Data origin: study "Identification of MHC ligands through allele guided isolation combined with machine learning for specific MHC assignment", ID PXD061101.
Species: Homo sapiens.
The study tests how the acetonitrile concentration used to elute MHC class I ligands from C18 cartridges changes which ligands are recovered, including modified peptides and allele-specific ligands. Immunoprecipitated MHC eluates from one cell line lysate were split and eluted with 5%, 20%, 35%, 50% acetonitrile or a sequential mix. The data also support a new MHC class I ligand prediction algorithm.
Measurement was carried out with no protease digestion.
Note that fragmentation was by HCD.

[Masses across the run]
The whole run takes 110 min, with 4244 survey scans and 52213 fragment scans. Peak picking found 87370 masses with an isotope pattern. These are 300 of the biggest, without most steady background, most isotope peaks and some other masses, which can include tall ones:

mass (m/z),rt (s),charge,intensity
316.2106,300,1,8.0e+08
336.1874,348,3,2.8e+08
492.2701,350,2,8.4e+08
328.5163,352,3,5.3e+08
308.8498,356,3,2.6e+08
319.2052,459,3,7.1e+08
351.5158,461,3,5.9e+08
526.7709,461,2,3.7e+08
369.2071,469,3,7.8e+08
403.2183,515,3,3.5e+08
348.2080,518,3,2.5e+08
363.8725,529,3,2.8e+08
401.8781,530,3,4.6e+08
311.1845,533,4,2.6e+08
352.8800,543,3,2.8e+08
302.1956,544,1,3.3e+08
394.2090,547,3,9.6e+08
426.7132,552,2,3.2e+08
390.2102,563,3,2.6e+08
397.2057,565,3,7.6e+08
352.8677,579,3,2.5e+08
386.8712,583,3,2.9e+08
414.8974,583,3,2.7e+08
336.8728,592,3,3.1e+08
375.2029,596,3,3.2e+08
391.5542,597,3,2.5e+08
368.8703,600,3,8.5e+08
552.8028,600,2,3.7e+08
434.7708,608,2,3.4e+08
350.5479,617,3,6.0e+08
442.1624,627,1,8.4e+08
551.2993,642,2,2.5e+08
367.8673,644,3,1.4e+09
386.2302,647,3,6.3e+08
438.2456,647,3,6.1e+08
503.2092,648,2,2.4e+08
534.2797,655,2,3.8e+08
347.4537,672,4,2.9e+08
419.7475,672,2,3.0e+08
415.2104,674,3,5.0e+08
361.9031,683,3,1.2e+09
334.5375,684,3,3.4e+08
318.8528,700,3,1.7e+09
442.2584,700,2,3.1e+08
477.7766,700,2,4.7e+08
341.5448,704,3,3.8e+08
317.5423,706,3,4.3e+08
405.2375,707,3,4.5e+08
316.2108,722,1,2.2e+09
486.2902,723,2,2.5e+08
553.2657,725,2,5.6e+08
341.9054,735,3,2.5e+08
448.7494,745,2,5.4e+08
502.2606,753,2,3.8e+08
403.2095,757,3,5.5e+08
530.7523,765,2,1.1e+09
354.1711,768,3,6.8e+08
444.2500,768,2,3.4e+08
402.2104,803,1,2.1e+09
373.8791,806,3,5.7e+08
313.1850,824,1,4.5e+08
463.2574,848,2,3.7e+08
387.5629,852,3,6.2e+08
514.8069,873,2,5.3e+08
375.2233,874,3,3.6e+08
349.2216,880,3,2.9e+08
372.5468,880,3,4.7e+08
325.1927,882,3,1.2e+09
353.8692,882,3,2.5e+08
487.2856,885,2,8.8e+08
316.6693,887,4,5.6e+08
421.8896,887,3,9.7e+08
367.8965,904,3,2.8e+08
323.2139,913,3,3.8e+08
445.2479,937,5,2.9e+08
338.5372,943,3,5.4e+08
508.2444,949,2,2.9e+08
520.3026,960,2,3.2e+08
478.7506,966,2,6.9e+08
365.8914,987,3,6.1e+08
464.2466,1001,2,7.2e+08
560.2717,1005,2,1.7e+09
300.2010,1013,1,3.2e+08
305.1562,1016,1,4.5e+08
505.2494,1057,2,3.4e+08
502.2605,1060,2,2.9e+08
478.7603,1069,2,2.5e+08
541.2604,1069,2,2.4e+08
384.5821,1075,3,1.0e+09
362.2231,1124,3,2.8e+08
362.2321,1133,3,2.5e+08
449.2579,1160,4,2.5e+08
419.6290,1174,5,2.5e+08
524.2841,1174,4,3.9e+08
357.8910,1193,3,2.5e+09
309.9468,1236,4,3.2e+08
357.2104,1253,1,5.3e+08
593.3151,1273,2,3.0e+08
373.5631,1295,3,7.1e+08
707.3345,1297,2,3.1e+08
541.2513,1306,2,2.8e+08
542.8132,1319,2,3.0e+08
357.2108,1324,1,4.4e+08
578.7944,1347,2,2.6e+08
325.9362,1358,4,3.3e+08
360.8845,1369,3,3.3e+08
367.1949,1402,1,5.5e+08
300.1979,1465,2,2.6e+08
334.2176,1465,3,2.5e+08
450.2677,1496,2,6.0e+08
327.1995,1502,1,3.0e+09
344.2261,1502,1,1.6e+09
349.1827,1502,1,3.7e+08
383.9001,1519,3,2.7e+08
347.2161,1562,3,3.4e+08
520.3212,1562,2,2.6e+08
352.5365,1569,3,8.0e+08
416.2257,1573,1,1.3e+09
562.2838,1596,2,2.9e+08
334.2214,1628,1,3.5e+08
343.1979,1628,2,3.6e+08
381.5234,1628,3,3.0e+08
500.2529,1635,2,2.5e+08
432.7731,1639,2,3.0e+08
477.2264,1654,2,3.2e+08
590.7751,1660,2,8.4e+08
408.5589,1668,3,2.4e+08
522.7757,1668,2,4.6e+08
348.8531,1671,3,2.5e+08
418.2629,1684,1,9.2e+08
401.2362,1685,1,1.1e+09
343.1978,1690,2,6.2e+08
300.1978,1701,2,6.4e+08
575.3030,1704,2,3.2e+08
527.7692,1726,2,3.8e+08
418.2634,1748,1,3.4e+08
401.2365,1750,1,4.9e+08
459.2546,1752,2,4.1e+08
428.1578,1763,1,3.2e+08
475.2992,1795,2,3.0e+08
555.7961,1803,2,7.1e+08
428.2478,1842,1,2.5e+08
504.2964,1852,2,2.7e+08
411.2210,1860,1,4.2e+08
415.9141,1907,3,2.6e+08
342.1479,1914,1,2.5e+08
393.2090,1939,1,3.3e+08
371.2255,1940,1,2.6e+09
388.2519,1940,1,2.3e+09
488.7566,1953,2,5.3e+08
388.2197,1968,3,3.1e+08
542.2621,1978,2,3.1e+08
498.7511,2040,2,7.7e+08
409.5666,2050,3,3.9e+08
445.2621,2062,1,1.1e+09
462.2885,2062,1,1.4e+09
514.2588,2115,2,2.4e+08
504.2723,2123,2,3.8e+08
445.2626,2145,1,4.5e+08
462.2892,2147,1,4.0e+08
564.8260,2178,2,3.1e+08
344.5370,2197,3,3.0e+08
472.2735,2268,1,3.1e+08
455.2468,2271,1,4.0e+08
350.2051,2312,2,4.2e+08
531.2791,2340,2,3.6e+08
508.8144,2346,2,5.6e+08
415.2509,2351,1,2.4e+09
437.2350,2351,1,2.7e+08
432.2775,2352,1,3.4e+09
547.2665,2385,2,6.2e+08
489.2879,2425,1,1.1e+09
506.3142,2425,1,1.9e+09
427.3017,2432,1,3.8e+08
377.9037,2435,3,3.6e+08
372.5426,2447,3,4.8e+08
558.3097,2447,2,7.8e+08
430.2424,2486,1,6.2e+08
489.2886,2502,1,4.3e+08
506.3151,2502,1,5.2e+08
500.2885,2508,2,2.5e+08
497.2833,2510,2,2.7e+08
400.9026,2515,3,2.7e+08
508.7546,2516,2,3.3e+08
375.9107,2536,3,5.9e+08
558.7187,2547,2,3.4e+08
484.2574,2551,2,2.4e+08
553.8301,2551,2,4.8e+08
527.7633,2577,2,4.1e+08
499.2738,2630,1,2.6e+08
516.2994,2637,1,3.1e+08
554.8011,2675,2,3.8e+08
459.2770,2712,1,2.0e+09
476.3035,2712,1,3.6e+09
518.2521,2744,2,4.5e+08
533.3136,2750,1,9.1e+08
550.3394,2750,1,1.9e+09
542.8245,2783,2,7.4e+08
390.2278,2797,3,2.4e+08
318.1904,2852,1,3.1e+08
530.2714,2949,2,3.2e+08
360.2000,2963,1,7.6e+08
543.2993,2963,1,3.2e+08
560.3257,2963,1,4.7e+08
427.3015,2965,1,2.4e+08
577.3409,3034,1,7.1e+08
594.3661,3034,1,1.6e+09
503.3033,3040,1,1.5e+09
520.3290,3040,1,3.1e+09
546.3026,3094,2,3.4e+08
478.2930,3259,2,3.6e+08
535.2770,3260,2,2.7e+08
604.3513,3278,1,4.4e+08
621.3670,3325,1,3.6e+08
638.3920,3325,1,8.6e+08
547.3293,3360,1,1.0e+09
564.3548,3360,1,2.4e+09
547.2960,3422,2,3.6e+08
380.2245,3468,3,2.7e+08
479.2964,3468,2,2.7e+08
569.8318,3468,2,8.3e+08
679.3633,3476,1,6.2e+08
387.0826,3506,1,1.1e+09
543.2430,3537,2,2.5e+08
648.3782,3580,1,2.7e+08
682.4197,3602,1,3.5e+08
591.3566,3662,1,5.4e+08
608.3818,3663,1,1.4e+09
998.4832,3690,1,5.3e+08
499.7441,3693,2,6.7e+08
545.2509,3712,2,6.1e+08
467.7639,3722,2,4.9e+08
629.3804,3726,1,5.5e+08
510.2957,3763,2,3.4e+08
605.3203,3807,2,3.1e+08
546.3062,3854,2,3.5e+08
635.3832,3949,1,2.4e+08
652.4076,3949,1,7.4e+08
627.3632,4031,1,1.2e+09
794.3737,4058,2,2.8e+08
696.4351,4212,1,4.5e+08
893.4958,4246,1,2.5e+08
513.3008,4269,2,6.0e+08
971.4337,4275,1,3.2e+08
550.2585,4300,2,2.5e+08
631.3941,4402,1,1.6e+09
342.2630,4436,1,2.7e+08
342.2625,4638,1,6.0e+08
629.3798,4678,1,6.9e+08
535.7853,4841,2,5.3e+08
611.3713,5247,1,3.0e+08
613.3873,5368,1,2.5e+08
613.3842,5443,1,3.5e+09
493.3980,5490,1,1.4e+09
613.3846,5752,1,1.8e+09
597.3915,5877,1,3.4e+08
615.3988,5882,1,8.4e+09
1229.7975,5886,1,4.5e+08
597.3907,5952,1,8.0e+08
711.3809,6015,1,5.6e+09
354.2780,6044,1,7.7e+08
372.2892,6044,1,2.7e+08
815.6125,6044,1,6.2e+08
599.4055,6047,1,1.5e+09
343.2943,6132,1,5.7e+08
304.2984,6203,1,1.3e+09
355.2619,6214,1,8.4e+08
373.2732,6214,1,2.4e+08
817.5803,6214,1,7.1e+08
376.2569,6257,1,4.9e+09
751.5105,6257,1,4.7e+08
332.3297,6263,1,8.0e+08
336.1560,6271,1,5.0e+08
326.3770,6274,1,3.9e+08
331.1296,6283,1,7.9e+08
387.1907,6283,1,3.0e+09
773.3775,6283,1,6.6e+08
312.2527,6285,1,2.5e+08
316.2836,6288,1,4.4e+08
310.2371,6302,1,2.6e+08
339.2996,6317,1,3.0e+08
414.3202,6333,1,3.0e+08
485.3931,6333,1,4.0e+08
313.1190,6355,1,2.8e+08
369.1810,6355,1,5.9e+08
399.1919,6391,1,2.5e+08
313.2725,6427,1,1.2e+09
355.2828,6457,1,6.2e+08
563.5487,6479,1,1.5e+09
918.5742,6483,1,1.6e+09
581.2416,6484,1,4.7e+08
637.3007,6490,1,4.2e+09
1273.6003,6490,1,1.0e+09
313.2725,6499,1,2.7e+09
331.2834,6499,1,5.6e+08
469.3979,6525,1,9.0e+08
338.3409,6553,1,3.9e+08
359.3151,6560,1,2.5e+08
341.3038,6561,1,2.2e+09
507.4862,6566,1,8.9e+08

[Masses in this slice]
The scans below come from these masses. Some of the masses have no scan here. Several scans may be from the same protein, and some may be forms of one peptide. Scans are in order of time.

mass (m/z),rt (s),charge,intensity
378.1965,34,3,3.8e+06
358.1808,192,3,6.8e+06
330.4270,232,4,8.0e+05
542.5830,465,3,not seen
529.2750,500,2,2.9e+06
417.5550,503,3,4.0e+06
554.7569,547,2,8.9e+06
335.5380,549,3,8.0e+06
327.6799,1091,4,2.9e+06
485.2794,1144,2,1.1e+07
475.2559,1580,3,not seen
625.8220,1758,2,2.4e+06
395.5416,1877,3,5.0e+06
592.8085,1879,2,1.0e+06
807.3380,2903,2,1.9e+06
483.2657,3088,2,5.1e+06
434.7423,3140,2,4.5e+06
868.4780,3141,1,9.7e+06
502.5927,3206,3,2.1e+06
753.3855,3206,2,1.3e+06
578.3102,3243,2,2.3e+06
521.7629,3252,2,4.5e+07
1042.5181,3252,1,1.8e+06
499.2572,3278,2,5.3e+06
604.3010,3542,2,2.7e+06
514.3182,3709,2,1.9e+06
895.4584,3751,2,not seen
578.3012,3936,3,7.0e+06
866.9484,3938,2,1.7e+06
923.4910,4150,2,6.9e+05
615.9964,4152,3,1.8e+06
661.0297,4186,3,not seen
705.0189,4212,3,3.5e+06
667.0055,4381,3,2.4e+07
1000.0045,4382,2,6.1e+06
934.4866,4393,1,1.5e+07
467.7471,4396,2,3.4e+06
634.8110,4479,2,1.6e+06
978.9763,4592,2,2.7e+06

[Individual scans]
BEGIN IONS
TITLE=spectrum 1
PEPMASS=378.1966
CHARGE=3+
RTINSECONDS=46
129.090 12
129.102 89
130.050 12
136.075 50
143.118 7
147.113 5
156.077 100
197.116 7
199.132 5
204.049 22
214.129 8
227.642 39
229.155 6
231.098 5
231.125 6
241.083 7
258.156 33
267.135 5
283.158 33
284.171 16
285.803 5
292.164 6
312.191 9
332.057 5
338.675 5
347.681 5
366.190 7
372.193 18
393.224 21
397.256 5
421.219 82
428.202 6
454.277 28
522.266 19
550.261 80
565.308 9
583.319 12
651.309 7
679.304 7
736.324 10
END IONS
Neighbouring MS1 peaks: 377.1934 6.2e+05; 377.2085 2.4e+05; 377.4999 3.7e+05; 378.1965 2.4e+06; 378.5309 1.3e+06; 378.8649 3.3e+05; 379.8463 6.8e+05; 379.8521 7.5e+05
Leading candidate: RTYEEGLKH
Estimated confidence: 0.99
Source protein: Stress-induced-phosphoprotein 1 (STIP1, P31948)
Identified fragments:
immonium Y: 136.075
y1: 156.077
y3^2: 199.132
y4^2: 227.642
b2: 258.156
y5-H2O^2: 283.158
y2: 284.171
y5^2: 292.164
y6-H2O^2: 347.681
precursor-H2O^3: 372.193
a3: 393.224
y3: 397.256
b3: 421.219
y4: 454.277
a4: 522.266
b4: 550.261
y5-H2O: 565.308
y5: 583.319
a5: 651.309
b5: 679.304
b6: 736.324

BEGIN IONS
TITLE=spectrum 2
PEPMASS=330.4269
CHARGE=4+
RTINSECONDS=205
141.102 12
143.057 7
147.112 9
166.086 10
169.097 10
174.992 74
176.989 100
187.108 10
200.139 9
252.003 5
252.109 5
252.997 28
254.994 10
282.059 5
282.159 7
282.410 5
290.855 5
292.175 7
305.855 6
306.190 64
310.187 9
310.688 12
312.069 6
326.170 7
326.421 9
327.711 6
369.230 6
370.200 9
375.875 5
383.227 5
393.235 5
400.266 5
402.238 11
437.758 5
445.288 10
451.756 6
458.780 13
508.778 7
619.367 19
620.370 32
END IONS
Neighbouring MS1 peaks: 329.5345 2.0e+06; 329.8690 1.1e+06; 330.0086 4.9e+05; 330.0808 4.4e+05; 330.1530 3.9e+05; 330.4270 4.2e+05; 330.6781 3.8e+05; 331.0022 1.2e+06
Leading candidate: RPRLNQHNHF
Estimated confidence: 0.90
Source protein: E3 ubiquitin-protein ligase AMFR (AMFR, Q9UKV5)
Identified fragments:
y1: 166.086
b5-H2O^2: 310.187
b5-NH3^2: 310.688
precursor-NH3^4: 326.170
precursor-NH3^4+i: 326.421
b6^2: 383.227
b3-NH3: 393.235
b7^2: 451.756
b8^2: 508.778
b5-H2O: 619.367
b5-NH3: 620.370

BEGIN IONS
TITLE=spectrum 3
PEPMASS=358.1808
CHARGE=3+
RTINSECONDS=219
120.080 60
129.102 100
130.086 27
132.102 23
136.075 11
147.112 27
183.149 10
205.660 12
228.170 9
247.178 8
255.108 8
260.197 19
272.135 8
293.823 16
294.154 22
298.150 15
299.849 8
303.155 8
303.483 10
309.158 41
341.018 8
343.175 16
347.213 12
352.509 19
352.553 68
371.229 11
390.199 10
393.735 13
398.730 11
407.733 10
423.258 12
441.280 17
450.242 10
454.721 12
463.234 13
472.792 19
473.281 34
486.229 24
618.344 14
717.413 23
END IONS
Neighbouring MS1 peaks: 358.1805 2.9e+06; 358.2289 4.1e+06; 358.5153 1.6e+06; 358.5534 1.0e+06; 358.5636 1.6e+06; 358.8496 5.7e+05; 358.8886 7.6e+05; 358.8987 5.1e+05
Leading candidate: DRVDHRQF
Estimated confidence: 0.98
Source protein: Craniofacial development protein 1 (CFDP1, Q9UEE9)
Identified fragments:
immonium F: 120.080
b2-NH3: 255.108
b2: 272.135
y4^2: 294.154
precursor-NH3^3: 352.509
b6^2: 390.199
y3: 450.242
b4: 486.229

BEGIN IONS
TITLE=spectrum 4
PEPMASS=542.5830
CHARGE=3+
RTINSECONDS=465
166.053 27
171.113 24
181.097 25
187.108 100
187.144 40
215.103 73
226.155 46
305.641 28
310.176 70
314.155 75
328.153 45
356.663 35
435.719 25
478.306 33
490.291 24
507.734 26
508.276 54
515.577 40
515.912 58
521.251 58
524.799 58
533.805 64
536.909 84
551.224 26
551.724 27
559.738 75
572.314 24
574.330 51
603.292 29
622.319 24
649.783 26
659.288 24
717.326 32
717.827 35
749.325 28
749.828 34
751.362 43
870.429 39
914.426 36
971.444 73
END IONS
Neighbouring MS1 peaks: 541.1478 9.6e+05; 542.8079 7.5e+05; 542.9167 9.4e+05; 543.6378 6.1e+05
Leading candidate: KM[Oxidation]QNHGYENPTYK
Estimated confidence: 0.99
Source protein: Amyloid beta precursor like protein 2 (APLP2, Q06481)
Identified fragments:
y2: 310.176
b5^2: 328.153
b6^2: 356.663
y4: 508.276
precursor-CH4SO^3: 521.251
precursor-NH3^3: 536.909
b9-NH3^2: 551.224
b9-NH3^2+i: 551.724
b9^2: 559.738
y5: 622.319
b11-H2O^2: 649.783
y12-CH4SO^2: 717.326
y12-CH4SO^2+i: 717.827
y12^2: 749.325
y12^2+i: 749.828
y6: 751.362
y7: 914.426
y8: 971.444

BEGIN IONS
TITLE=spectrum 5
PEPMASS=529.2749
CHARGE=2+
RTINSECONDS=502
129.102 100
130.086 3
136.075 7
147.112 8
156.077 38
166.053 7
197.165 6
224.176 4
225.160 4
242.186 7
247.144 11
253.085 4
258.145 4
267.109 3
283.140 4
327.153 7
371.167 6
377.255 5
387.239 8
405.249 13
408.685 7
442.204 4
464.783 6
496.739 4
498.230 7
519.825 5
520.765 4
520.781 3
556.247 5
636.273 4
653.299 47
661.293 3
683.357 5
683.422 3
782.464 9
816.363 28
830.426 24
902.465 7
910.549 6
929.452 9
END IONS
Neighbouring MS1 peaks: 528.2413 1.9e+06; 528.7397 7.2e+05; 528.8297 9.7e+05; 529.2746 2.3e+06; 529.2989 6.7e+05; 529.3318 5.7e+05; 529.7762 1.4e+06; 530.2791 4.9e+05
Leading candidate: KLYPNASQH
Estimated confidence: 0.99
Source protein: Extracellular sulfatase Sulf-1 (SULF1, Q8IWU6)
Identified fragments:
immonium Y: 136.075
y1: 156.077
b2-H2O: 224.176
b2-NH3: 225.160
b2: 242.186
y2-NH3: 267.109
int PNA: 283.140
y6^2: 327.153
y3: 371.167
a3: 377.255
b3-H2O: 387.239
b3: 405.249
y7^2: 408.685
y4: 442.204
int PNASQ: 498.230
precursor-NH3^2: 520.765
y5: 556.247
y6-NH3: 636.273
y6: 653.299
y7: 816.363
b8: 902.465
y8: 929.452

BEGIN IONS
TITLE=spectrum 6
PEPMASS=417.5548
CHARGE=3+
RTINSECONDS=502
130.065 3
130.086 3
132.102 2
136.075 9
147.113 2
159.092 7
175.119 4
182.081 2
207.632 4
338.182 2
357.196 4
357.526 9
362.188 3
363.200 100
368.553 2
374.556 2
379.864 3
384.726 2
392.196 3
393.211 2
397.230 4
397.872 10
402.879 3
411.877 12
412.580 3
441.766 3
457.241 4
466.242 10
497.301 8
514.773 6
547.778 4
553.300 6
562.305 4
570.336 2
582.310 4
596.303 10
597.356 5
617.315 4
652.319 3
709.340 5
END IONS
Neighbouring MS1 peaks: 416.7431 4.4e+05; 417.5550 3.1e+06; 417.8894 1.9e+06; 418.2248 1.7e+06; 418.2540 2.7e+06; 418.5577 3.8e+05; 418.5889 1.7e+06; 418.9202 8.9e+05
Leading candidate: RTRQGWQRY
Estimated confidence: 0.99
Source protein: Activator of 90 kDa heat shock protein ATPase homolog 1 (AHSA1, O95433)
Identified fragments:
immonium Y: 136.075
immonium W: 159.092
y1: 182.081
b3^2: 207.632
y2: 338.182
b6^2: 393.211
b3-NH3: 397.230
precursor-NH3^3: 411.877
b7^2: 457.241
y3: 466.242
y8^2: 547.778
b5-NH3: 582.310
y4: 652.319
y5: 709.340

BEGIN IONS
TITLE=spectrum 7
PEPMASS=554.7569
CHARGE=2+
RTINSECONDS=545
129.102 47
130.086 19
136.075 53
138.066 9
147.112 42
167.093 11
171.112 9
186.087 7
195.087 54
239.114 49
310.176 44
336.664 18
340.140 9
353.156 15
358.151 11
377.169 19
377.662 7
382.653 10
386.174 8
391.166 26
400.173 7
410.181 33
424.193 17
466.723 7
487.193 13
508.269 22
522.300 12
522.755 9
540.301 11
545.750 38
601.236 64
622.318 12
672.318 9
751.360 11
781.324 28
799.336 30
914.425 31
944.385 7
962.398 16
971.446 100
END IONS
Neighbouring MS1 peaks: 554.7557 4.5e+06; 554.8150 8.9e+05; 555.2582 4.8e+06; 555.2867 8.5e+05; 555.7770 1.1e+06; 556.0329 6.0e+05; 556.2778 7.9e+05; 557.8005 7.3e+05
Compared with scan 4, this peptide measures about 517.23 Da lighter. Shared peaks include that scan's y2, y5, y6, y7 and y8.
Leading candidate: HGYENPTYK
Estimated confidence: 0.99
Source protein: Amyloid beta precursor like protein 2 (APLP2, Q06481)
Identified fragments:
y1-H2O: 129.102
y1-NH3: 130.086
immonium Y: 136.075
y1: 147.112
a2: 167.093
b2: 195.087
y2: 310.176
b3-H2O: 340.140
b3: 358.151
b7-H2O^2: 391.166
b7^2: 400.173
b4: 487.193
precursor-H2O^2: 545.750
b5: 601.236
y5: 622.318
y6: 751.360
b7-H2O: 781.324
b7: 799.336
y7: 914.425
b8-H2O: 944.385
b8: 962.398
y8: 971.446

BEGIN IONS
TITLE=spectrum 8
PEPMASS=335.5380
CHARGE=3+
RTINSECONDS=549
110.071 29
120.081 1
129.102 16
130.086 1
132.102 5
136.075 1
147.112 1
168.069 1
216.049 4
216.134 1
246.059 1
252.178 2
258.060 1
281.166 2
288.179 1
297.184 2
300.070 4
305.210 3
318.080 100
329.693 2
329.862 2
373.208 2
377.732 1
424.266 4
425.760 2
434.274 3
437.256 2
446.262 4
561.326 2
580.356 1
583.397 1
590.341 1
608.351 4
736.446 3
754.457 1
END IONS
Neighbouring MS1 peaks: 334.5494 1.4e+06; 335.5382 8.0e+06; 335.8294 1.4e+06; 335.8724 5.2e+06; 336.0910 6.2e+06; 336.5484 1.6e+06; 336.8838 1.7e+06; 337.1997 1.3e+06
Leading candidate: HPRVAPSKL
Estimated confidence: 0.99
Source protein: Negative elongation factor B (NELFB, Q8WX92)
Identified fragments:
immonium H: 110.071
y1: 132.102
b5^2: 281.166
b6^2: 329.693
precursor-NH3^3: 329.862
b7^2: 373.208
int PRVA: 424.266
y8-NH3^2: 425.760
y8^2: 434.274
b8^2: 437.256
b5: 561.326
int PRVAPS: 608.351

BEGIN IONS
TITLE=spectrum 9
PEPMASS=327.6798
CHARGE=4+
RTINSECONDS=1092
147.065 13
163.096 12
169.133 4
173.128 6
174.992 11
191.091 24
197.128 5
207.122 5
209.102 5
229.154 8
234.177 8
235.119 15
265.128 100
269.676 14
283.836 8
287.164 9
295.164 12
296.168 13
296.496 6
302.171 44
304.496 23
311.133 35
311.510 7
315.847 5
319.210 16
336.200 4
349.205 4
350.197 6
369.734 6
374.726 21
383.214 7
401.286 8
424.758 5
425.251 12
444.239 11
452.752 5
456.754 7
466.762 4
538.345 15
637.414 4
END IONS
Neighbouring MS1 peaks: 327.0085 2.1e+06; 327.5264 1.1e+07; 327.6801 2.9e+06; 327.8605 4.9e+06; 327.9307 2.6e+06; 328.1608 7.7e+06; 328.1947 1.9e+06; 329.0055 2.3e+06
Leading candidate: DFLHNKGIAHR
Estimated confidence: 0.45
Other contenders: something else (0.55)
Source protein: MAP kinase-interacting serine/threonine-protein kinase 2 (MKNK2, Q9HBH9), if the peptide is right
Identified fragments:
y8^3: 311.510
y9^3: 349.205
y3: 383.214
y8^2: 466.762

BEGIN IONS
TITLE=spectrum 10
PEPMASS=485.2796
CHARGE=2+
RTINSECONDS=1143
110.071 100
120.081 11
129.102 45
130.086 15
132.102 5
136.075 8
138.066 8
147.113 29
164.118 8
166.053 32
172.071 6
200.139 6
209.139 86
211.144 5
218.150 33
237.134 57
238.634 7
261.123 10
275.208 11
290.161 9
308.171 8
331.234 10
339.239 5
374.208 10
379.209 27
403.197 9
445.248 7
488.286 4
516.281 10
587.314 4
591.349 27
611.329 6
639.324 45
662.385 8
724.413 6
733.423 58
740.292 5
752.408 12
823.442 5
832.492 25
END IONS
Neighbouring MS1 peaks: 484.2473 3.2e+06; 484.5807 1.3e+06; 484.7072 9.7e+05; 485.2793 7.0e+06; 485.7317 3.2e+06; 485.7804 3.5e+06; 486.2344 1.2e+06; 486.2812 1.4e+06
Leading candidate: HVAAPYIAK
Estimated confidence: 0.99
Source protein: Activity-dependent neuroprotector homeobox protein (ADNP, Q9H2P0)
Identified fragments:
immonium H: 110.071
y1-H2O: 129.102
y1-NH3: 130.086
immonium Y: 136.075
y1: 147.113
y2-H2O: 200.139
a2: 209.139
y2: 218.150
b2: 237.134
b5^2: 238.634
int PY: 261.123
b3-H2O: 290.161
b3: 308.171
y3: 331.234
int PYI: 374.208
b4: 379.209
int AAPY: 403.197
y5: 591.349
a6: 611.329
b6: 639.324
y6: 662.385
a7: 724.413
y7: 733.423
b7: 752.408
b8: 823.442
y8: 832.492

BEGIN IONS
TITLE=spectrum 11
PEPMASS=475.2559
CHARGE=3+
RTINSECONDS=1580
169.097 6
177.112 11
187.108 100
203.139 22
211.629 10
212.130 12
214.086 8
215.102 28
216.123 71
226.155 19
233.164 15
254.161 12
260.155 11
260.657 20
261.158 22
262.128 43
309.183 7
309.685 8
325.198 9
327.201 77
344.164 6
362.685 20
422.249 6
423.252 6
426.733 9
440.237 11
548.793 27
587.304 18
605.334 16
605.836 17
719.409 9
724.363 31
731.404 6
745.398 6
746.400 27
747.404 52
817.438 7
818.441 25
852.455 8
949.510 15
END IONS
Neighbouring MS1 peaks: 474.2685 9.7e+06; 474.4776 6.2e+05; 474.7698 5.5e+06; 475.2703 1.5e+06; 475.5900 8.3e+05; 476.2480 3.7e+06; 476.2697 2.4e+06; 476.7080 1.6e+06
Leading candidate: DVLFPKHFHQR
Estimated confidence: 0.99
Source protein: TPR and ankyrin repeat-containing protein 1 (TRANK1, O15050)
Identified fragments:
a2: 187.108
b2: 215.102
y5^2: 362.685
y6^2: 426.733
y3: 440.237
y8^2: 548.793
y4: 587.304
y9^2: 605.334
y9^2+i: 605.836
y5: 724.363
y6: 852.455
y7: 949.510

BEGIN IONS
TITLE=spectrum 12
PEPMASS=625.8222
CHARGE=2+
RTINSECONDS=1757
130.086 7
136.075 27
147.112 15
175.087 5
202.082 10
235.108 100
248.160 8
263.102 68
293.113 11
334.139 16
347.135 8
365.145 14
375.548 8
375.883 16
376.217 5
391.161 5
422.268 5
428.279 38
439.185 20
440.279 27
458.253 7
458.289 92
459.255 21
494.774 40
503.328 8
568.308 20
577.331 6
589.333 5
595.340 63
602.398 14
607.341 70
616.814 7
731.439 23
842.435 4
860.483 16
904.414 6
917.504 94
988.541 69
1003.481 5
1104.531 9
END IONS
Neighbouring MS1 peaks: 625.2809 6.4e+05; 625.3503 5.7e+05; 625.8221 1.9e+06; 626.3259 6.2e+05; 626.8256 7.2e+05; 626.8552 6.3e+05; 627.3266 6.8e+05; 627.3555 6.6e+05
Leading candidate: DFAGEEVRVTK
Estimated confidence: 0.99
Source protein: Craniofacial development protein 1 (CFDP1, Q9UEE9)
Identified fragments:
y1-NH3: 130.086
y1: 147.112
a2: 235.108
y2: 248.160
b2: 263.102
b3: 334.139
b4: 391.161
y8^2: 459.255
y9^2: 494.774
y4: 503.328
y10^2: 568.308
y5: 602.398
precursor-H2O^2: 616.814
y6: 731.439
y7: 860.483
b8: 904.414
y8: 917.504
y9: 988.541
b9: 1003.481
b10: 1104.531

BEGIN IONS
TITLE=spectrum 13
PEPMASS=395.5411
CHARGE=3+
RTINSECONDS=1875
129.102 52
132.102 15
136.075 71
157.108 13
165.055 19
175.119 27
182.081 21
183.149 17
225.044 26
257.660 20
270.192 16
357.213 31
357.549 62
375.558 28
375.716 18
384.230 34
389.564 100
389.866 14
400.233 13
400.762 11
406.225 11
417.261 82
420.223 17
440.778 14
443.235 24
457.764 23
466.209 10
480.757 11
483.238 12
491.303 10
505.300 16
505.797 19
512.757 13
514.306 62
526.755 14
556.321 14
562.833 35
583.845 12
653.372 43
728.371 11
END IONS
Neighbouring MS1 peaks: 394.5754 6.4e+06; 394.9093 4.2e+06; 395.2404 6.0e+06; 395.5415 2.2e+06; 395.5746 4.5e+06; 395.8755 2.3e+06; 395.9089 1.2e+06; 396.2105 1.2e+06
Leading candidate: KYKDAIHFY
Estimated confidence: 0.90
Source protein: Stress-induced-phosphoprotein 1 (STIP1, P31948)
Identified fragments:
immonium Y: 136.075
y1: 182.081
precursor-NH3^3: 389.866
b7-NH3^2: 420.223
y3: 466.209

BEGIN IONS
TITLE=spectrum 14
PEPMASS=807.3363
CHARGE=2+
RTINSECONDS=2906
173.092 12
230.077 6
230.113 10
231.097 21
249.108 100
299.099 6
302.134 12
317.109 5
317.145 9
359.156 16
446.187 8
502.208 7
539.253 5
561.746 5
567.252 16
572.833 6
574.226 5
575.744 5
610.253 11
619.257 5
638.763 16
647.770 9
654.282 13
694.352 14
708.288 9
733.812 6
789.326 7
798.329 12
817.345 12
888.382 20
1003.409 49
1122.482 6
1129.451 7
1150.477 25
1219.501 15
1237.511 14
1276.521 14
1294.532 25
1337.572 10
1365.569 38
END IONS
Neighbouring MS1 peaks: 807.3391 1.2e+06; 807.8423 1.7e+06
Leading candidate: DNSLHSYADFSGATE
Estimated confidence: 0.99
Source protein: Peptide-N(4)-(N-acetyl-beta-glucosaminyl)asparagine amidase (NGLY1, Q96IV0)
Identified fragments:
int AT: 173.092
b2: 230.077
int GAT: 230.113
y2-H2O: 231.097
y2: 249.108
b3-H2O: 299.099
y3-H2O: 302.134
b3: 317.109
int SGAT: 317.145
y4-H2O: 359.156
y5-H2O: 446.187
b9^2: 502.208
a5: 539.253
b5: 567.252
b10^2: 575.744
b11-H2O^2: 610.253
b11^2: 619.257
b12-H2O^2: 638.763
b12^2: 647.770
b6: 654.282
y7-H2O: 708.288
b14^2: 733.812
precursor-H2O^2: 798.329
b7: 817.345
b8: 888.382
b9: 1003.409
a10: 1122.482
b10: 1150.477
b11-H2O: 1219.501
b11: 1237.511
b12-H2O: 1276.521
b12: 1294.532
a13: 1337.572
b13: 1365.569

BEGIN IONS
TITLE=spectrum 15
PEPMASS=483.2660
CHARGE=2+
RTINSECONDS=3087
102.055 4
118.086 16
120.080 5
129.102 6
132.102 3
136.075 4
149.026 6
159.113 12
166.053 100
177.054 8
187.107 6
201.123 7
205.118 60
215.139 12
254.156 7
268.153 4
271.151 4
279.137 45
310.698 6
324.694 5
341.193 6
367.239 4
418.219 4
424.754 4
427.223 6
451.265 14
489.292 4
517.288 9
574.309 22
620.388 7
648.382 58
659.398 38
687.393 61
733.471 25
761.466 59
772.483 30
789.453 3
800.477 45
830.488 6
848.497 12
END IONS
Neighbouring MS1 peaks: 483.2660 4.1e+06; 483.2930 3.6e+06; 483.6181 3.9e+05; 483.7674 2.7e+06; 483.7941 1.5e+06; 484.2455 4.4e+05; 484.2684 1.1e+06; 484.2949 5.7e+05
Leading candidate: NRFVGILM[Oxidation]
Estimated confidence: 0.99
Source protein: Transmembrane 9 superfamily member 4 (TM9SF4, Q92544)
Identified fragments:
y1-CH4SO: 102.055
immonium F: 120.080
y1: 166.053
y2-CH4SO: 215.139
b2: 271.151
y2: 279.137
b3: 418.219
precursor-CH4SO^2: 451.265
a4: 489.292
b4: 517.288
b5: 574.309
a6: 659.398
b6: 687.393
a7: 772.483
b7: 800.477

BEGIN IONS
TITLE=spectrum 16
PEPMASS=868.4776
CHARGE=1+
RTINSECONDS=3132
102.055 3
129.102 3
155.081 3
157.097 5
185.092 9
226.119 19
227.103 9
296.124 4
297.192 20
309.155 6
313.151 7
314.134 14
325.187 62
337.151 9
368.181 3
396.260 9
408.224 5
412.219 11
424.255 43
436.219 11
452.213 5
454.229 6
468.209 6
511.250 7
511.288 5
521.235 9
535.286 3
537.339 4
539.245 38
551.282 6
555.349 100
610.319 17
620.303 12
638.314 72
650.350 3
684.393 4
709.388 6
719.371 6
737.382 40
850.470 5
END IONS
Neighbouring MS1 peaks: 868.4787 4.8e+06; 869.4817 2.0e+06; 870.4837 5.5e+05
Leading candidate: SPEPGAVVL
Estimated confidence: 0.99
Source protein: PALM2-AKAP2 fusion protein (PALM2AKAP2, Q9Y2D5)
Identified fragments:
immonium E: 102.055
int PG: 155.081
a2: 157.097
b2: 185.092
int PGA: 226.119
int PE: 227.103
b3: 314.134
int PGAV: 325.187
int PGAVV: 424.255
int PEPGA: 452.213
b5: 468.209
a6: 511.250
b6-H2O: 521.235
b6: 539.245
int PEPGAV: 551.282
y6: 555.349
a7: 610.319
b7-H2O: 620.303
b7: 638.314
y7: 684.393
a8: 709.388
b8-H2O: 719.371
b8: 737.382
precursor-H2O: 850.470

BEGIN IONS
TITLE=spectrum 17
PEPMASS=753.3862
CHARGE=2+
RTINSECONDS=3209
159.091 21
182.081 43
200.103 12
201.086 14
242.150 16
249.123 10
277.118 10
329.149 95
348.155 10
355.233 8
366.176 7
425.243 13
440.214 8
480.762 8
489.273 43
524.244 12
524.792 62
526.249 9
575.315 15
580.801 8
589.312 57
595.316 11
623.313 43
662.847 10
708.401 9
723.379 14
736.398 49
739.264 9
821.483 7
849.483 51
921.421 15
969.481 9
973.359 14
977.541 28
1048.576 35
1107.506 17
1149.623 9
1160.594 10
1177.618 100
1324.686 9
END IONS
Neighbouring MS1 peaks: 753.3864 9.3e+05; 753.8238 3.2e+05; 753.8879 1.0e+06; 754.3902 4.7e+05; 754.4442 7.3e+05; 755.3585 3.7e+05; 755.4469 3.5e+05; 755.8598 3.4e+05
Leading candidate: KEEHVIIQAEFY
Estimated confidence: 0.99
Source protein: HLA class II histocompatibility antigen, DR alpha chain (HLA-DRA, P01903)
Identified fragments:
y1: 182.081
int QA: 200.103
int AE: 201.086
int IQ: 242.150
int EF-CO: 249.123
int EF: 277.118
y2: 329.149
int AEF: 348.155
int IIQ: 355.233
int EHV: 366.176
b7^2: 425.243
b8-NH3^2: 480.762
b8^2: 489.273
b4: 524.244
b9^2: 524.792
b10-NH3^2: 580.801
b10^2: 589.312
a5: 595.316
b5: 623.313
b11^2: 662.847
a6: 708.401
b6: 736.398
a7: 821.483
b7: 849.483
b8: 977.541
b9: 1048.576
a10: 1149.623
b10-NH3: 1160.594
b10: 1177.618
b11: 1324.686

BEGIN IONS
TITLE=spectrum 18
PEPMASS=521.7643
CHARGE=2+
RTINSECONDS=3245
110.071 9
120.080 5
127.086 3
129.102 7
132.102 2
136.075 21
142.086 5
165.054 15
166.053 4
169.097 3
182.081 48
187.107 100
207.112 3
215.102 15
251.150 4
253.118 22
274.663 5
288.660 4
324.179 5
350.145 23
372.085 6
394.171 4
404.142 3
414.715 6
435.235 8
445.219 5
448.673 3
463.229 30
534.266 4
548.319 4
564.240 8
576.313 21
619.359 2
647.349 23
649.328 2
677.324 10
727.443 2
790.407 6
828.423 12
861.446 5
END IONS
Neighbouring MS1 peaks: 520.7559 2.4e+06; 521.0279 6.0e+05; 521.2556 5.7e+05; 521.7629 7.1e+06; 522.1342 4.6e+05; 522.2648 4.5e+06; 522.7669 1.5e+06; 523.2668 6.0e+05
Leading candidate: DVPDHIIAY
Estimated confidence: 0.99
Source protein: Sickle tail protein homolog (KIAA1217, Q5T5P2)
Identified fragments:
immonium H: 110.071
immonium Y: 136.075
y1: 182.081
a2: 187.107
b2: 215.102
int HI: 251.150
y2: 253.118
int PDH: 350.145
y7^2: 414.715
int PDHI: 463.229
b5: 564.240
int PDHII: 576.313
int PDHIIA: 647.349
a6: 649.328
b6: 677.324
b7: 790.407
y7: 828.423
b8: 861.446

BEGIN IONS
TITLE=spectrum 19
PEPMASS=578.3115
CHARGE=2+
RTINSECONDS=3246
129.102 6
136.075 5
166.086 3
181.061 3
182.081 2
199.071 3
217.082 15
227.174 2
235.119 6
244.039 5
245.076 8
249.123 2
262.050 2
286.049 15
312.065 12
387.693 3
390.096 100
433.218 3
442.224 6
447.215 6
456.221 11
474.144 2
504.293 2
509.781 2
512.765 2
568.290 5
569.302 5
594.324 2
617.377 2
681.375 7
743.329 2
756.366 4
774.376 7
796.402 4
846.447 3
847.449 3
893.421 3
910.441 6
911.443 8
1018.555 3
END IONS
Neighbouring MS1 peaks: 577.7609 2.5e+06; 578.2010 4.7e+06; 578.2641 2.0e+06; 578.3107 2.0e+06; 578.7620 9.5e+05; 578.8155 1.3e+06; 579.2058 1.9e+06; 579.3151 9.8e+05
Leading candidate: HPLDVPDHII
Estimated confidence: 0.99
Source protein: Sickle tail protein homolog (KIAA1217, Q5T5P2)
Identified fragments:
y2-H2O: 227.174
b2: 235.119
b7^2: 387.693
b8-H2O^2: 447.215
b8^2: 456.221
y9^2: 509.781
b9^2: 512.765
precursor-H2O^2: 569.302
y5: 594.324
b7-H2O: 756.366
b7: 774.376
b8-H2O: 893.421
b8: 911.443
y9: 1018.555

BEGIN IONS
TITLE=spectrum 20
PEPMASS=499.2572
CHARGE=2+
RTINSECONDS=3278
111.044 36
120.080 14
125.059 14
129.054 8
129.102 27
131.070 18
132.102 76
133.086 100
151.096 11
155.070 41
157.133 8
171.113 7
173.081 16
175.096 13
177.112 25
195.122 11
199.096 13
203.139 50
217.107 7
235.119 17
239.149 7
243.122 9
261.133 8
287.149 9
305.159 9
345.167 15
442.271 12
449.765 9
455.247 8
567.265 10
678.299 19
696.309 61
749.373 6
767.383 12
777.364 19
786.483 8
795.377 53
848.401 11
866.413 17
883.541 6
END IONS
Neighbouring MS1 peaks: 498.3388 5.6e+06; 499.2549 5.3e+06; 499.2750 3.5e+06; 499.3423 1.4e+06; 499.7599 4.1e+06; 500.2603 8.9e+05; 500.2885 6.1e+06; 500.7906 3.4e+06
Leading candidate: HPQGFEVAL
Estimated confidence: 0.99
Source protein: Transmembrane protein 187 (TMEM187, Q14656)
Identified fragments:
immonium F: 120.080
y1: 132.102
int VA: 171.113
y2: 203.139
b2-H2O: 217.107
b2: 235.119
b3-H2O: 345.167
b5: 567.265
b6-H2O: 678.299
b6: 696.309
a7: 767.383
b7-H2O: 777.364
b7: 795.377
b8-H2O: 848.401
b8: 866.413

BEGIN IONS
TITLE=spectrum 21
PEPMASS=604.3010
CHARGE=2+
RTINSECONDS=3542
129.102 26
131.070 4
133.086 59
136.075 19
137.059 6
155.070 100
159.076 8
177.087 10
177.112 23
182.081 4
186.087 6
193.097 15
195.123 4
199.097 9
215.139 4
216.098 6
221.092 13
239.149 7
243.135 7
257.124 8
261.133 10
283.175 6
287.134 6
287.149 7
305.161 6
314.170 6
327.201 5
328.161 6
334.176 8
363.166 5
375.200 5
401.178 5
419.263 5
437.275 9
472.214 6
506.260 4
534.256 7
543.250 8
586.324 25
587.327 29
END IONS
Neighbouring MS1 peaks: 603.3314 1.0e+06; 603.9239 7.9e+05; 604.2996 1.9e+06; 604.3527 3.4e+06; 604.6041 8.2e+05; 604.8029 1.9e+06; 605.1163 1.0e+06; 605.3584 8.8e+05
Leading candidate: GYIEALAANAGTG
Estimated confidence: 0.90
Source protein: Amyloid beta precursor like protein 2 (APLP2, Q06481)
Identified fragments:
immonium Y: 136.075
y2-H2O: 159.076
y2: 177.087
a2: 193.097
y3-H2O: 216.098
b2: 221.092
int AAN: 257.124
y4-H2O: 287.134
int IEA: 314.170
int ALAA: 327.201
int AANA: 328.161
b3: 334.176
y5-H2O: 401.178
y6-H2O: 472.214
a5: 506.260
b5: 534.256
y7-H2O: 543.250

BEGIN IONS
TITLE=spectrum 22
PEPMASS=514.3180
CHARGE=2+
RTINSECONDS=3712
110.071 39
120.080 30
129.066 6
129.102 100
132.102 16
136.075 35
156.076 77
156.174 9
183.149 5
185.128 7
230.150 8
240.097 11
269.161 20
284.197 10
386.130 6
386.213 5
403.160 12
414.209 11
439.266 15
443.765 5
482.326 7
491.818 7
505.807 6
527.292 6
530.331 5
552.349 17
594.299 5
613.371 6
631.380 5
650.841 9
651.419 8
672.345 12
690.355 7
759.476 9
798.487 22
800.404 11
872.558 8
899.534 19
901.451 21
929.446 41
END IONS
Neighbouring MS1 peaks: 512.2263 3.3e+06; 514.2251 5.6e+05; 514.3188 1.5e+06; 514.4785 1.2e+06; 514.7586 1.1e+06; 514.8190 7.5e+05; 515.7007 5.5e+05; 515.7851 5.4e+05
Leading candidate: KTFVLGLLH
Estimated confidence: 0.99
Source protein: Ubiquitin carboxyl-terminal hydrolase 38 (USP38, Q8NB14)
Identified fragments:
immonium H: 110.071
immonium F: 120.080
y1: 156.076
b2: 230.150
y2: 269.161
int LGL: 284.197
y4: 439.266
precursor-NH3^2: 505.807
y5: 552.349
y6: 651.419
b7: 759.476
y7: 798.487
b8: 872.558
y8: 899.534

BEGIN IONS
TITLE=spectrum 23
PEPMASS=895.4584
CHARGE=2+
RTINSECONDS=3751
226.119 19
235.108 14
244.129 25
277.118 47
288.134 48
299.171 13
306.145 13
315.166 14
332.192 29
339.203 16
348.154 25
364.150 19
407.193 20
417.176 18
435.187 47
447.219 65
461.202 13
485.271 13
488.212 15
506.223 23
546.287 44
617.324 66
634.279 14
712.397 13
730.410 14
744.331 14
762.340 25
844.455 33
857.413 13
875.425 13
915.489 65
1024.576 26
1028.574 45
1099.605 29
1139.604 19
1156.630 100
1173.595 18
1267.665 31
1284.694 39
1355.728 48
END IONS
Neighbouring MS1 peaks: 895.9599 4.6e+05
Leading candidate: ASFEAQGALANIAVDKAN
Estimated confidence: 0.99
Source protein: HLA class II histocompatibility antigen, DR alpha chain (HLA-DRA, P01903)
Identified fragments:
int SF: 235.108
int DK: 244.129
int FE: 277.118
b3-H2O: 288.134
int LAN: 299.171
b3: 306.145
y3-NH3: 315.166
y3: 332.192
int FEA: 348.154
int SFE: 364.150
a4: 407.193
b4-H2O: 417.176
b4: 435.187
y4: 447.219
b5-H2O: 488.212
b5: 506.223
y5: 546.287
y6: 617.324
b6: 634.279
y7-H2O: 712.397
y7: 730.410
b8-H2O: 744.331
b8: 762.340
y8: 844.455
b9-H2O: 857.413
b9: 875.425
y9: 915.489
y10: 1028.574
y11: 1099.605
y12-NH3: 1139.604
y12: 1156.630
b12: 1173.595
y13-NH3: 1267.665
y13: 1284.694
y14: 1355.728

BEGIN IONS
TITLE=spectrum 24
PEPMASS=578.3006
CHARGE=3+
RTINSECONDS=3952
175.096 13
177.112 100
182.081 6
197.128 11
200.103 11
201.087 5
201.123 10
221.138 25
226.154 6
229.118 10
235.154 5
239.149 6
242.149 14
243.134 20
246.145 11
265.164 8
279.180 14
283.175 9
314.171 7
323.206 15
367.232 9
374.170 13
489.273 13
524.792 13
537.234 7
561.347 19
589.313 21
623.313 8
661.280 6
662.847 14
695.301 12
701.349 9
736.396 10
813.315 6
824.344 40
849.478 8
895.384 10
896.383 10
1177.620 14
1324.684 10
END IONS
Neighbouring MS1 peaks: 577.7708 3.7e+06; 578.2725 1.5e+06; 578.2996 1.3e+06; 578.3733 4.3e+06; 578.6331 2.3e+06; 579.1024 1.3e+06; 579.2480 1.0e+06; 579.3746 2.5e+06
Against scan 17, this peptide measures about 227.12 Da heavier. The peaks in common include scan 17's b6, b7, b8^2, b9^2, b10, b10^2, b11 and b11^2.
Leading candidate: KEEHVIIQAEFYLN
Estimated confidence: 0.99
Source protein: HLA class II histocompatibility antigen, DR alpha chain (HLA-DRA, P01903)
Identified fragments:
y2-NH3: 229.118
y2: 246.145
b8^2: 489.273
b9^2: 524.792
b10^2: 589.313
b5: 623.313
b11^2: 662.847
b6: 736.396
b7: 849.478
b10: 1177.620
b11: 1324.684

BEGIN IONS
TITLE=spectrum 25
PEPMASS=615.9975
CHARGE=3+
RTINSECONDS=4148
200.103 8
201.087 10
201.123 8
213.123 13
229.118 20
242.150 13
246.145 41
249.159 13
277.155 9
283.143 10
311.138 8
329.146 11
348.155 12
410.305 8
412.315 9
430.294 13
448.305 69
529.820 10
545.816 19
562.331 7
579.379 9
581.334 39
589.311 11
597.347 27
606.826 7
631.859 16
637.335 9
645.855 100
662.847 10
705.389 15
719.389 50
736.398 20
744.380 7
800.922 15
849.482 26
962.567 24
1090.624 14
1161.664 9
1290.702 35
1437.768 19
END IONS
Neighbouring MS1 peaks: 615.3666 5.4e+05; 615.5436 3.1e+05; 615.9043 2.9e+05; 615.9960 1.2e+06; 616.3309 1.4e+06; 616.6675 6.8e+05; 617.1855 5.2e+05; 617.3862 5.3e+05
Relative to scan 24, this peptide measures about 113.09 Da heavier. Recurring here: that scan's y2. Moved by the same mass, divided by the ion's charge: that scan's b5 to 736.398 (b6 here), b6 to 849.482 (b7 here), b7 to 962.567 (b8 here), b8^2 to 545.816 (b9^2 here), b9^2 to 581.334 (b10^2 here).
Leading candidate: IKEEHVIIQAEFYLN
Estimated confidence: 0.99
Source protein: HLA class II histocompatibility antigen, DR alpha chain (HLA-DRA, P01903)
Identified fragments:
int QA: 200.103
int AE: 201.087
y2-NH3: 229.118
int IQ: 242.150
y2: 246.145
int YL-CO: 249.159
int YL: 277.155
int FY-CO: 283.143
int FY: 311.138
int QAE: 329.146
int AEF: 348.155
b9^2: 545.816
b10^2: 581.334
b5: 637.335
b11^2: 645.855
b12^2: 719.389
b6: 736.398
b13^2: 800.922
b7: 849.482
b8: 962.567
b9: 1090.624
b10: 1161.664
b11: 1290.702
b12: 1437.768

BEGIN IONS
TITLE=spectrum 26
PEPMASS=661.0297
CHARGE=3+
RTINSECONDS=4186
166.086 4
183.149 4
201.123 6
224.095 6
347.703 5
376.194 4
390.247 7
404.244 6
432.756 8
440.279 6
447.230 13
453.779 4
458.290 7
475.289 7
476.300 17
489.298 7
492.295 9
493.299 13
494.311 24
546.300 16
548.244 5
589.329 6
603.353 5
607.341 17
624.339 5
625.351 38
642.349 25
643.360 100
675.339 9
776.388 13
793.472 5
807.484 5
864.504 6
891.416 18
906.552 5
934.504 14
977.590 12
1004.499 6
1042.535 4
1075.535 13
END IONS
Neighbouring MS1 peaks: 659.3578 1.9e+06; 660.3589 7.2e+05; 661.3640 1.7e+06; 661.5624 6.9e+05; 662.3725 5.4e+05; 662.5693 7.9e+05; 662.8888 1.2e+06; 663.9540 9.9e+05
Leading candidate: IPNLRNVVALDTEVASNR
Estimated confidence: 0.99
Source protein: Low-density lipoprotein receptor (LDLR, P01130)
Identified fragments:
a2: 183.149
y3: 376.194
b7^2: 404.244
y4: 447.230
b8^2: 453.779
b9^2: 489.298
y5: 546.300
b11^2: 603.353
y6: 675.339
y7: 776.388
b7: 807.484
y8: 891.416
b8: 906.552
y17^2: 934.504
b9: 977.590
y9: 1004.499
y10: 1075.535

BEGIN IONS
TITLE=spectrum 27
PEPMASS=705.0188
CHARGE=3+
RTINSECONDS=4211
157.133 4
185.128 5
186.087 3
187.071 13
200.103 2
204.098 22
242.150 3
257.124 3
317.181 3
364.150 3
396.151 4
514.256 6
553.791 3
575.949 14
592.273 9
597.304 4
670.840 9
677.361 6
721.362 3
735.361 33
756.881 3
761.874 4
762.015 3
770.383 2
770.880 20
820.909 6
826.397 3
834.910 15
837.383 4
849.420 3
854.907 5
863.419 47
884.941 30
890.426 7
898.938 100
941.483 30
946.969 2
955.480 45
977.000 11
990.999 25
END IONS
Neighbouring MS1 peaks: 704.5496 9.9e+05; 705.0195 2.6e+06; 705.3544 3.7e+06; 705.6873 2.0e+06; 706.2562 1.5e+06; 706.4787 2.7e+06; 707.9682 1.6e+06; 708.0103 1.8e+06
Leading candidate: RLEEFGRFASFEAQGALAN
Estimated confidence: 0.99
Source protein: HLA class II histocompatibility antigen, DR alpha chain (HLA-DRA, P01903)
Identified fragments:
int AL-CO: 157.133
int AL: 185.128
y2-H2O: 186.087
y2-NH3: 187.071
int AQ: 200.103
y2: 204.098
int GAL: 242.150
int AQG: 257.124
y3: 317.181
int SFE: 364.150
b9^2: 553.791
b10^2: 597.304
b11^2: 670.840
b12^2: 735.361
b13-H2O^2: 761.874
b13^2: 770.880
b14-NH3^2: 826.397
b14^2: 834.910
b15-NH3^2: 854.907
b15^2: 863.419
b16-NH3^2: 890.426
b16^2: 898.938
b17-NH3^2: 946.969
b17^2: 955.480
b18^2: 990.999

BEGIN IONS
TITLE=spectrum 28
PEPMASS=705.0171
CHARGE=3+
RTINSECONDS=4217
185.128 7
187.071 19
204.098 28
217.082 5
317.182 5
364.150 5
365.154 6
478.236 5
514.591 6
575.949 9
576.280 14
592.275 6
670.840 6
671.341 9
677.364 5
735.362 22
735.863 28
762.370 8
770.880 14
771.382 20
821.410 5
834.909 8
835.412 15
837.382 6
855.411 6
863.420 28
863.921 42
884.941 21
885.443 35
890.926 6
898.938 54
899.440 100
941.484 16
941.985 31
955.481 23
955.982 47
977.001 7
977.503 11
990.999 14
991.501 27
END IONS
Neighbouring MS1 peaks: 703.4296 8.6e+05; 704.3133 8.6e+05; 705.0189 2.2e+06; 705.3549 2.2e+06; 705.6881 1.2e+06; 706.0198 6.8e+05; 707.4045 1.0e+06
Same precursor as scan 27 and at about the same time. Recurring here: that scan's b13^2, b14^2, b15^2, b16^2, b17^2, b18^2, y2 and y3.
Leading candidate: RLEEFGRFASFEAQGALAN
Estimated confidence: 0.90
Source protein: HLA class II histocompatibility antigen, DR alpha chain (HLA-DRA, P01903)
Identified fragments:
y2-NH3: 187.071
y2: 204.098
y3: 317.182
int SFE: 364.150
b11^2: 670.840
b11^2+i: 671.341
b12^2: 735.362
b12^2+i: 735.863
b13-NH3^2: 762.370
b13^2: 770.880
b13^2+i: 771.382
b14^2: 834.909
b14^2+i: 835.412
b15^2: 863.420
b15^2+i: 863.921
b16^2: 898.938
b16^2+i: 899.440
b17^2: 955.481
b17^2+i: 955.982
b18^2: 990.999
b18^2+i: 991.501

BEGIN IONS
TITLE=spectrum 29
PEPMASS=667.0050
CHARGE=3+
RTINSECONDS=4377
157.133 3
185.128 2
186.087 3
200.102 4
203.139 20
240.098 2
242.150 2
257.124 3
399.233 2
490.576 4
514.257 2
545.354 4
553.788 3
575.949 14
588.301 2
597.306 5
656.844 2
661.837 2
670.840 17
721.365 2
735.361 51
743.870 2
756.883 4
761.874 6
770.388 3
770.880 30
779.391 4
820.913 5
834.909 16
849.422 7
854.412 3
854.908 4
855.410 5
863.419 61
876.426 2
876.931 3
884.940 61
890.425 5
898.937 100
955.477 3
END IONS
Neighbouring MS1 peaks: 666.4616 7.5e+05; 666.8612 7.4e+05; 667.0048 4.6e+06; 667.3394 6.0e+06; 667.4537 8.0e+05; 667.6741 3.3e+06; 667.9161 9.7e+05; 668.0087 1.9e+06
Compared with scan 28, the neutral mass is about 114.04 Da lighter. Recurring here: scan 28's b11^2, b12^2, b13^2, b14^2, b15^2, b16^2 and b17^2. Shifted by that mass: scan 28's y3 to 203.139 (y2 here).
Leading candidate: RLEEFGRFASFEAQGALA
Estimated confidence: 0.99
Source protein: HLA class II histocompatibility antigen, DR alpha chain (HLA-DRA, P01903)
Identified fragments:
y2-H2O: 185.128
int QG: 186.087
int AQ: 200.102
y2: 203.139
int GAL: 242.150
int AQG: 257.124
b3: 399.233
b9^2: 553.788
b10-H2O^2: 588.301
b10^2: 597.306
b11-H2O^2: 661.837
b11^2: 670.840
b12^2: 735.361
b13-H2O^2: 761.874
b13^2: 770.880
b14^2: 834.909
b15-H2O^2: 854.412
b15-NH3^2: 854.908
b15-NH3^2+i: 855.410
b15^2: 863.419
b16-NH3^2: 890.425
b16^2: 898.937
b17^2: 955.477

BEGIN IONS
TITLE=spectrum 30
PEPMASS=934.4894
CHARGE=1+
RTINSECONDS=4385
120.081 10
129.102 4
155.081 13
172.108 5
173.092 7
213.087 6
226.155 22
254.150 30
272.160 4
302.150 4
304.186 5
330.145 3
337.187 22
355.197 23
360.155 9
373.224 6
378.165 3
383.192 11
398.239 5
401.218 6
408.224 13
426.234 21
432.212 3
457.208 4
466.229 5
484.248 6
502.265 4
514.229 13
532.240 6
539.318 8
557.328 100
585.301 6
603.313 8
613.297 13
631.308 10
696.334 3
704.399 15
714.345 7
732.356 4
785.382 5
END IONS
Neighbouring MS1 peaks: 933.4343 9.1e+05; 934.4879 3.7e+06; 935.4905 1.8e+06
Leading candidate: ETFPGVTAL
Estimated confidence: 0.99
Source protein: Major histocompatibility complex class I-related protein 1 (MR1, Q95460)
Identified fragments:
immonium F: 120.081
int PG: 155.081
int TA: 173.092
int PGV: 254.150
int VTA: 272.160
int FPG: 302.150
y3: 304.186
int PGVT: 355.197
b3: 378.165
int FPGV: 401.218
int PGVTA: 426.234
b4-H2O: 457.208
b5-H2O: 514.229
b5: 532.240
y6-H2O: 539.318
y6: 557.328
a6: 603.313
b6-H2O: 613.297
b6: 631.308
y7: 704.399
b7-H2O: 714.345
b7: 732.356
b8-H2O: 785.382

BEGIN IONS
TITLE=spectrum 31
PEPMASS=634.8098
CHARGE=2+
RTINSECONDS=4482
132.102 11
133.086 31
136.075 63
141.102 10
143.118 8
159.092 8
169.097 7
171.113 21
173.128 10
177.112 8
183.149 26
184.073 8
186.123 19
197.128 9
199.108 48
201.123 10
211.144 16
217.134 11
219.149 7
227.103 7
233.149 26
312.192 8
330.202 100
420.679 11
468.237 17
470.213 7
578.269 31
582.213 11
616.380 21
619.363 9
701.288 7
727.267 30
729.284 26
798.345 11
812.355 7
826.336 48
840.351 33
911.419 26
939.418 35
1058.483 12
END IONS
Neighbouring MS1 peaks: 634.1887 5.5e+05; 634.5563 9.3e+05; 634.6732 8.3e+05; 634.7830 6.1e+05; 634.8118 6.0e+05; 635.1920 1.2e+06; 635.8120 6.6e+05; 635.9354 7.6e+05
Leading candidate: LPFDDDHVPTL
Estimated confidence: 0.99
Source protein: 5'-AMP-activated protein kinase catalytic subunit alpha-1 (PRKAA1, Q13131)
Identified fragments:
y1: 132.102
int PT-CO: 171.113
a2: 183.149
int VP: 197.128
int PT: 199.108
b2: 211.144
y2: 233.149
y3-H2O: 312.192
y3: 330.202
b7^2: 420.679
b8^2: 470.213
y10^2: 578.269
int PFDDDH: 727.267
a7: 812.355
b7: 840.351
a8: 911.419
b8: 939.418
y9: 1058.483

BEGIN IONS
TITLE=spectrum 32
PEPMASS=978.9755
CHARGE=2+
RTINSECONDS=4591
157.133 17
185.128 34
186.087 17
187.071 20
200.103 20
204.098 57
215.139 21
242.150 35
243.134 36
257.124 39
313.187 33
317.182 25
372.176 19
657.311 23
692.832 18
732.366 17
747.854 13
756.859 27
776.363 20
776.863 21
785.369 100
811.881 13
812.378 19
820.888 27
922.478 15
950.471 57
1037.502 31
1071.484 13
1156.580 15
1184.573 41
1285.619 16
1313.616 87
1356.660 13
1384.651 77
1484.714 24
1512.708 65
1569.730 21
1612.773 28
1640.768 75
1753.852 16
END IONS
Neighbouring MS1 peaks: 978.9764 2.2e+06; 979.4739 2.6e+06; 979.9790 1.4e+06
Compared with scan 28, the neutral mass is about 156.09 Da lighter. The peaks in common include scan 28's y2 and y3. Moved by the same mass, divided by the ion's charge: scan 28's b12^2 to 657.311 (b11^2 here), b13^2 to 692.832 (b12^2 here), b14^2 to 756.859 (b13^2 here), b15^2 to 785.369 (b14^2 here), b16^2 to 820.888 (b15^2 here).
Leading candidate: LEEFGRFASFEAQGALAN
Estimated confidence: 0.99
Source protein: HLA class II histocompatibility antigen, DR alpha chain (HLA-DRA, P01903)
Identified fragments:
int AL-CO: 157.133
int AL: 185.128
y2-H2O: 186.087
y2-NH3: 187.071
int AQ: 200.103
y2: 204.098
a2: 215.139
int GAL: 242.150
b2: 243.134
int AQG: 257.124
int GALA: 313.187
y3: 317.182
b3: 372.176
b11^2: 657.311
b12^2: 692.832
b6: 732.366
b13-H2O^2: 747.854
b13^2: 756.859
b14-H2O^2: 776.363
b14-NH3^2: 776.863
b14^2: 785.369
b15-H2O^2: 811.881
b15-NH3^2: 812.378
b15^2: 820.888
a8: 922.478
b8: 950.471
b9: 1037.502
a10: 1156.580
b10: 1184.573
a11: 1285.619
b11: 1313.616
a12: 1356.660
b12: 1384.651
a13: 1484.714
b13: 1512.708
b14: 1569.730
a15: 1612.773
b15: 1640.768
b16: 1753.852

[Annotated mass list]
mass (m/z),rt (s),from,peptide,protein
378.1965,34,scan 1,RTYEEGLKH,STIP1
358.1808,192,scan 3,DRVDHRQF,CFDP1
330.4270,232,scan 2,RPRLNQHNHF,AMFR
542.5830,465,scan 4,KM[Oxidation]QNHGYENPTYK,APLP2
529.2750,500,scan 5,KLYPNASQH,SULF1
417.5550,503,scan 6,RTRQGWQRY,AHSA1
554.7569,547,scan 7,HGYENPTYK,APLP2
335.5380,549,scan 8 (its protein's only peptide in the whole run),HPRVAPSKL,NELFB (rests on one peptide)
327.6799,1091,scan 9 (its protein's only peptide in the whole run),DFLHNKGIAHR (only a guess),"MKNK2, if the peptide is right (rests on one peptide)"
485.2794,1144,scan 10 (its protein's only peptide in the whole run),HVAAPYIAK,ADNP (rests on one peptide)
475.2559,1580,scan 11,DVLFPKHFHQR,TRANK1
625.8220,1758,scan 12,DFAGEEVRVTK,CFDP1
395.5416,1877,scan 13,KYKDAIHFY,STIP1
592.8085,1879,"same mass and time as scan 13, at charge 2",KYKDAIHFY,STIP1
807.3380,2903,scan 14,DNSLHSYADFSGATE,NGLY1
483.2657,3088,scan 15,NRFVGILM[Oxidation],TM9SF4
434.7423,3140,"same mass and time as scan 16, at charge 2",SPEPGAVVL,PALM2AKAP2
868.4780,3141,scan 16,SPEPGAVVL,PALM2AKAP2
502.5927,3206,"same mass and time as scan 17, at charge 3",KEEHVIIQAEFY,HLA-DRA
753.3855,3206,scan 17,KEEHVIIQAEFY,HLA-DRA
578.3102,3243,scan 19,HPLDVPDHII,KIAA1217
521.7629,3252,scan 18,DVPDHIIAY,KIAA1217
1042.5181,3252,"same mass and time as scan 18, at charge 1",DVPDHIIAY,KIAA1217
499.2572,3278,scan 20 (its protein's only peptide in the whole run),HPQGFEVAL,TMEM187 (rests on one peptide)
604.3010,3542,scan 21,GYIEALAANAGTG,APLP2
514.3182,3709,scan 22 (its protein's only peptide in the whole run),KTFVLGLLH,USP38 (rests on one peptide)
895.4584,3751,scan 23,ASFEAQGALANIAVDKAN,HLA-DRA
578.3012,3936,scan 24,KEEHVIIQAEFYLN,HLA-DRA
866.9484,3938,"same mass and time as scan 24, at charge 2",KEEHVIIQAEFYLN,HLA-DRA
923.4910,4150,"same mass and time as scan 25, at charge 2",IKEEHVIIQAEFYLN,HLA-DRA
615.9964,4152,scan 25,IKEEHVIIQAEFYLN,HLA-DRA
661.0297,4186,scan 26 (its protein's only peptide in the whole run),IPNLRNVVALDTEVASNR,LDLR (rests on one peptide)
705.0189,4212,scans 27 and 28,RLEEFGRFASFEAQGALAN,HLA-DRA
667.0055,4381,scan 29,RLEEFGRFASFEAQGALA,HLA-DRA
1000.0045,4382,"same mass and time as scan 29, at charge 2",RLEEFGRFASFEAQGALA,HLA-DRA
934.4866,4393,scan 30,ETFPGVTAL,MR1
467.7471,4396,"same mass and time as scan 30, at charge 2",ETFPGVTAL,MR1
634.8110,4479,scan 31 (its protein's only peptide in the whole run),LPFDDDHVPTL,PRKAA1 (rests on one peptide)
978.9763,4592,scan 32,LEEFGRFASFEAQGALAN,HLA-DRA

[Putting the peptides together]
- Scans 1 and 13: 2 peptides of Stress-induced-phosphoprotein 1 (STIP1, P31948). These scans cover residues 93-101 and 315-323 of its 543 residues.
- Scans 3 and 12: 2 peptides of Craniofacial development protein 1 (CFDP1, Q9UEE9). These scans cover residues 170-180 and 279-286 of its 299 residues.
- Scans 4, 7 and 21: 3 peptides of Amyloid beta precursor like protein 2 (APLP2, Q06481). These scans cover residues 32-44 and 744-756 of its 763 residues.
- Scans 17, 23, 24, 25, 27, 28, 29 and 32: 7 peptides of HLA class II histocompatibility antigen, DR alpha chain (HLA-DRA, P01903). These scans cover residues 26-40 and 69-94 of its 254 residues.
- Scans 18 and 19: 2 peptides of Sickle tail protein homolog (KIAA1217, Q5T5P2). These scans cover residues 413-424 of its 1943 residues.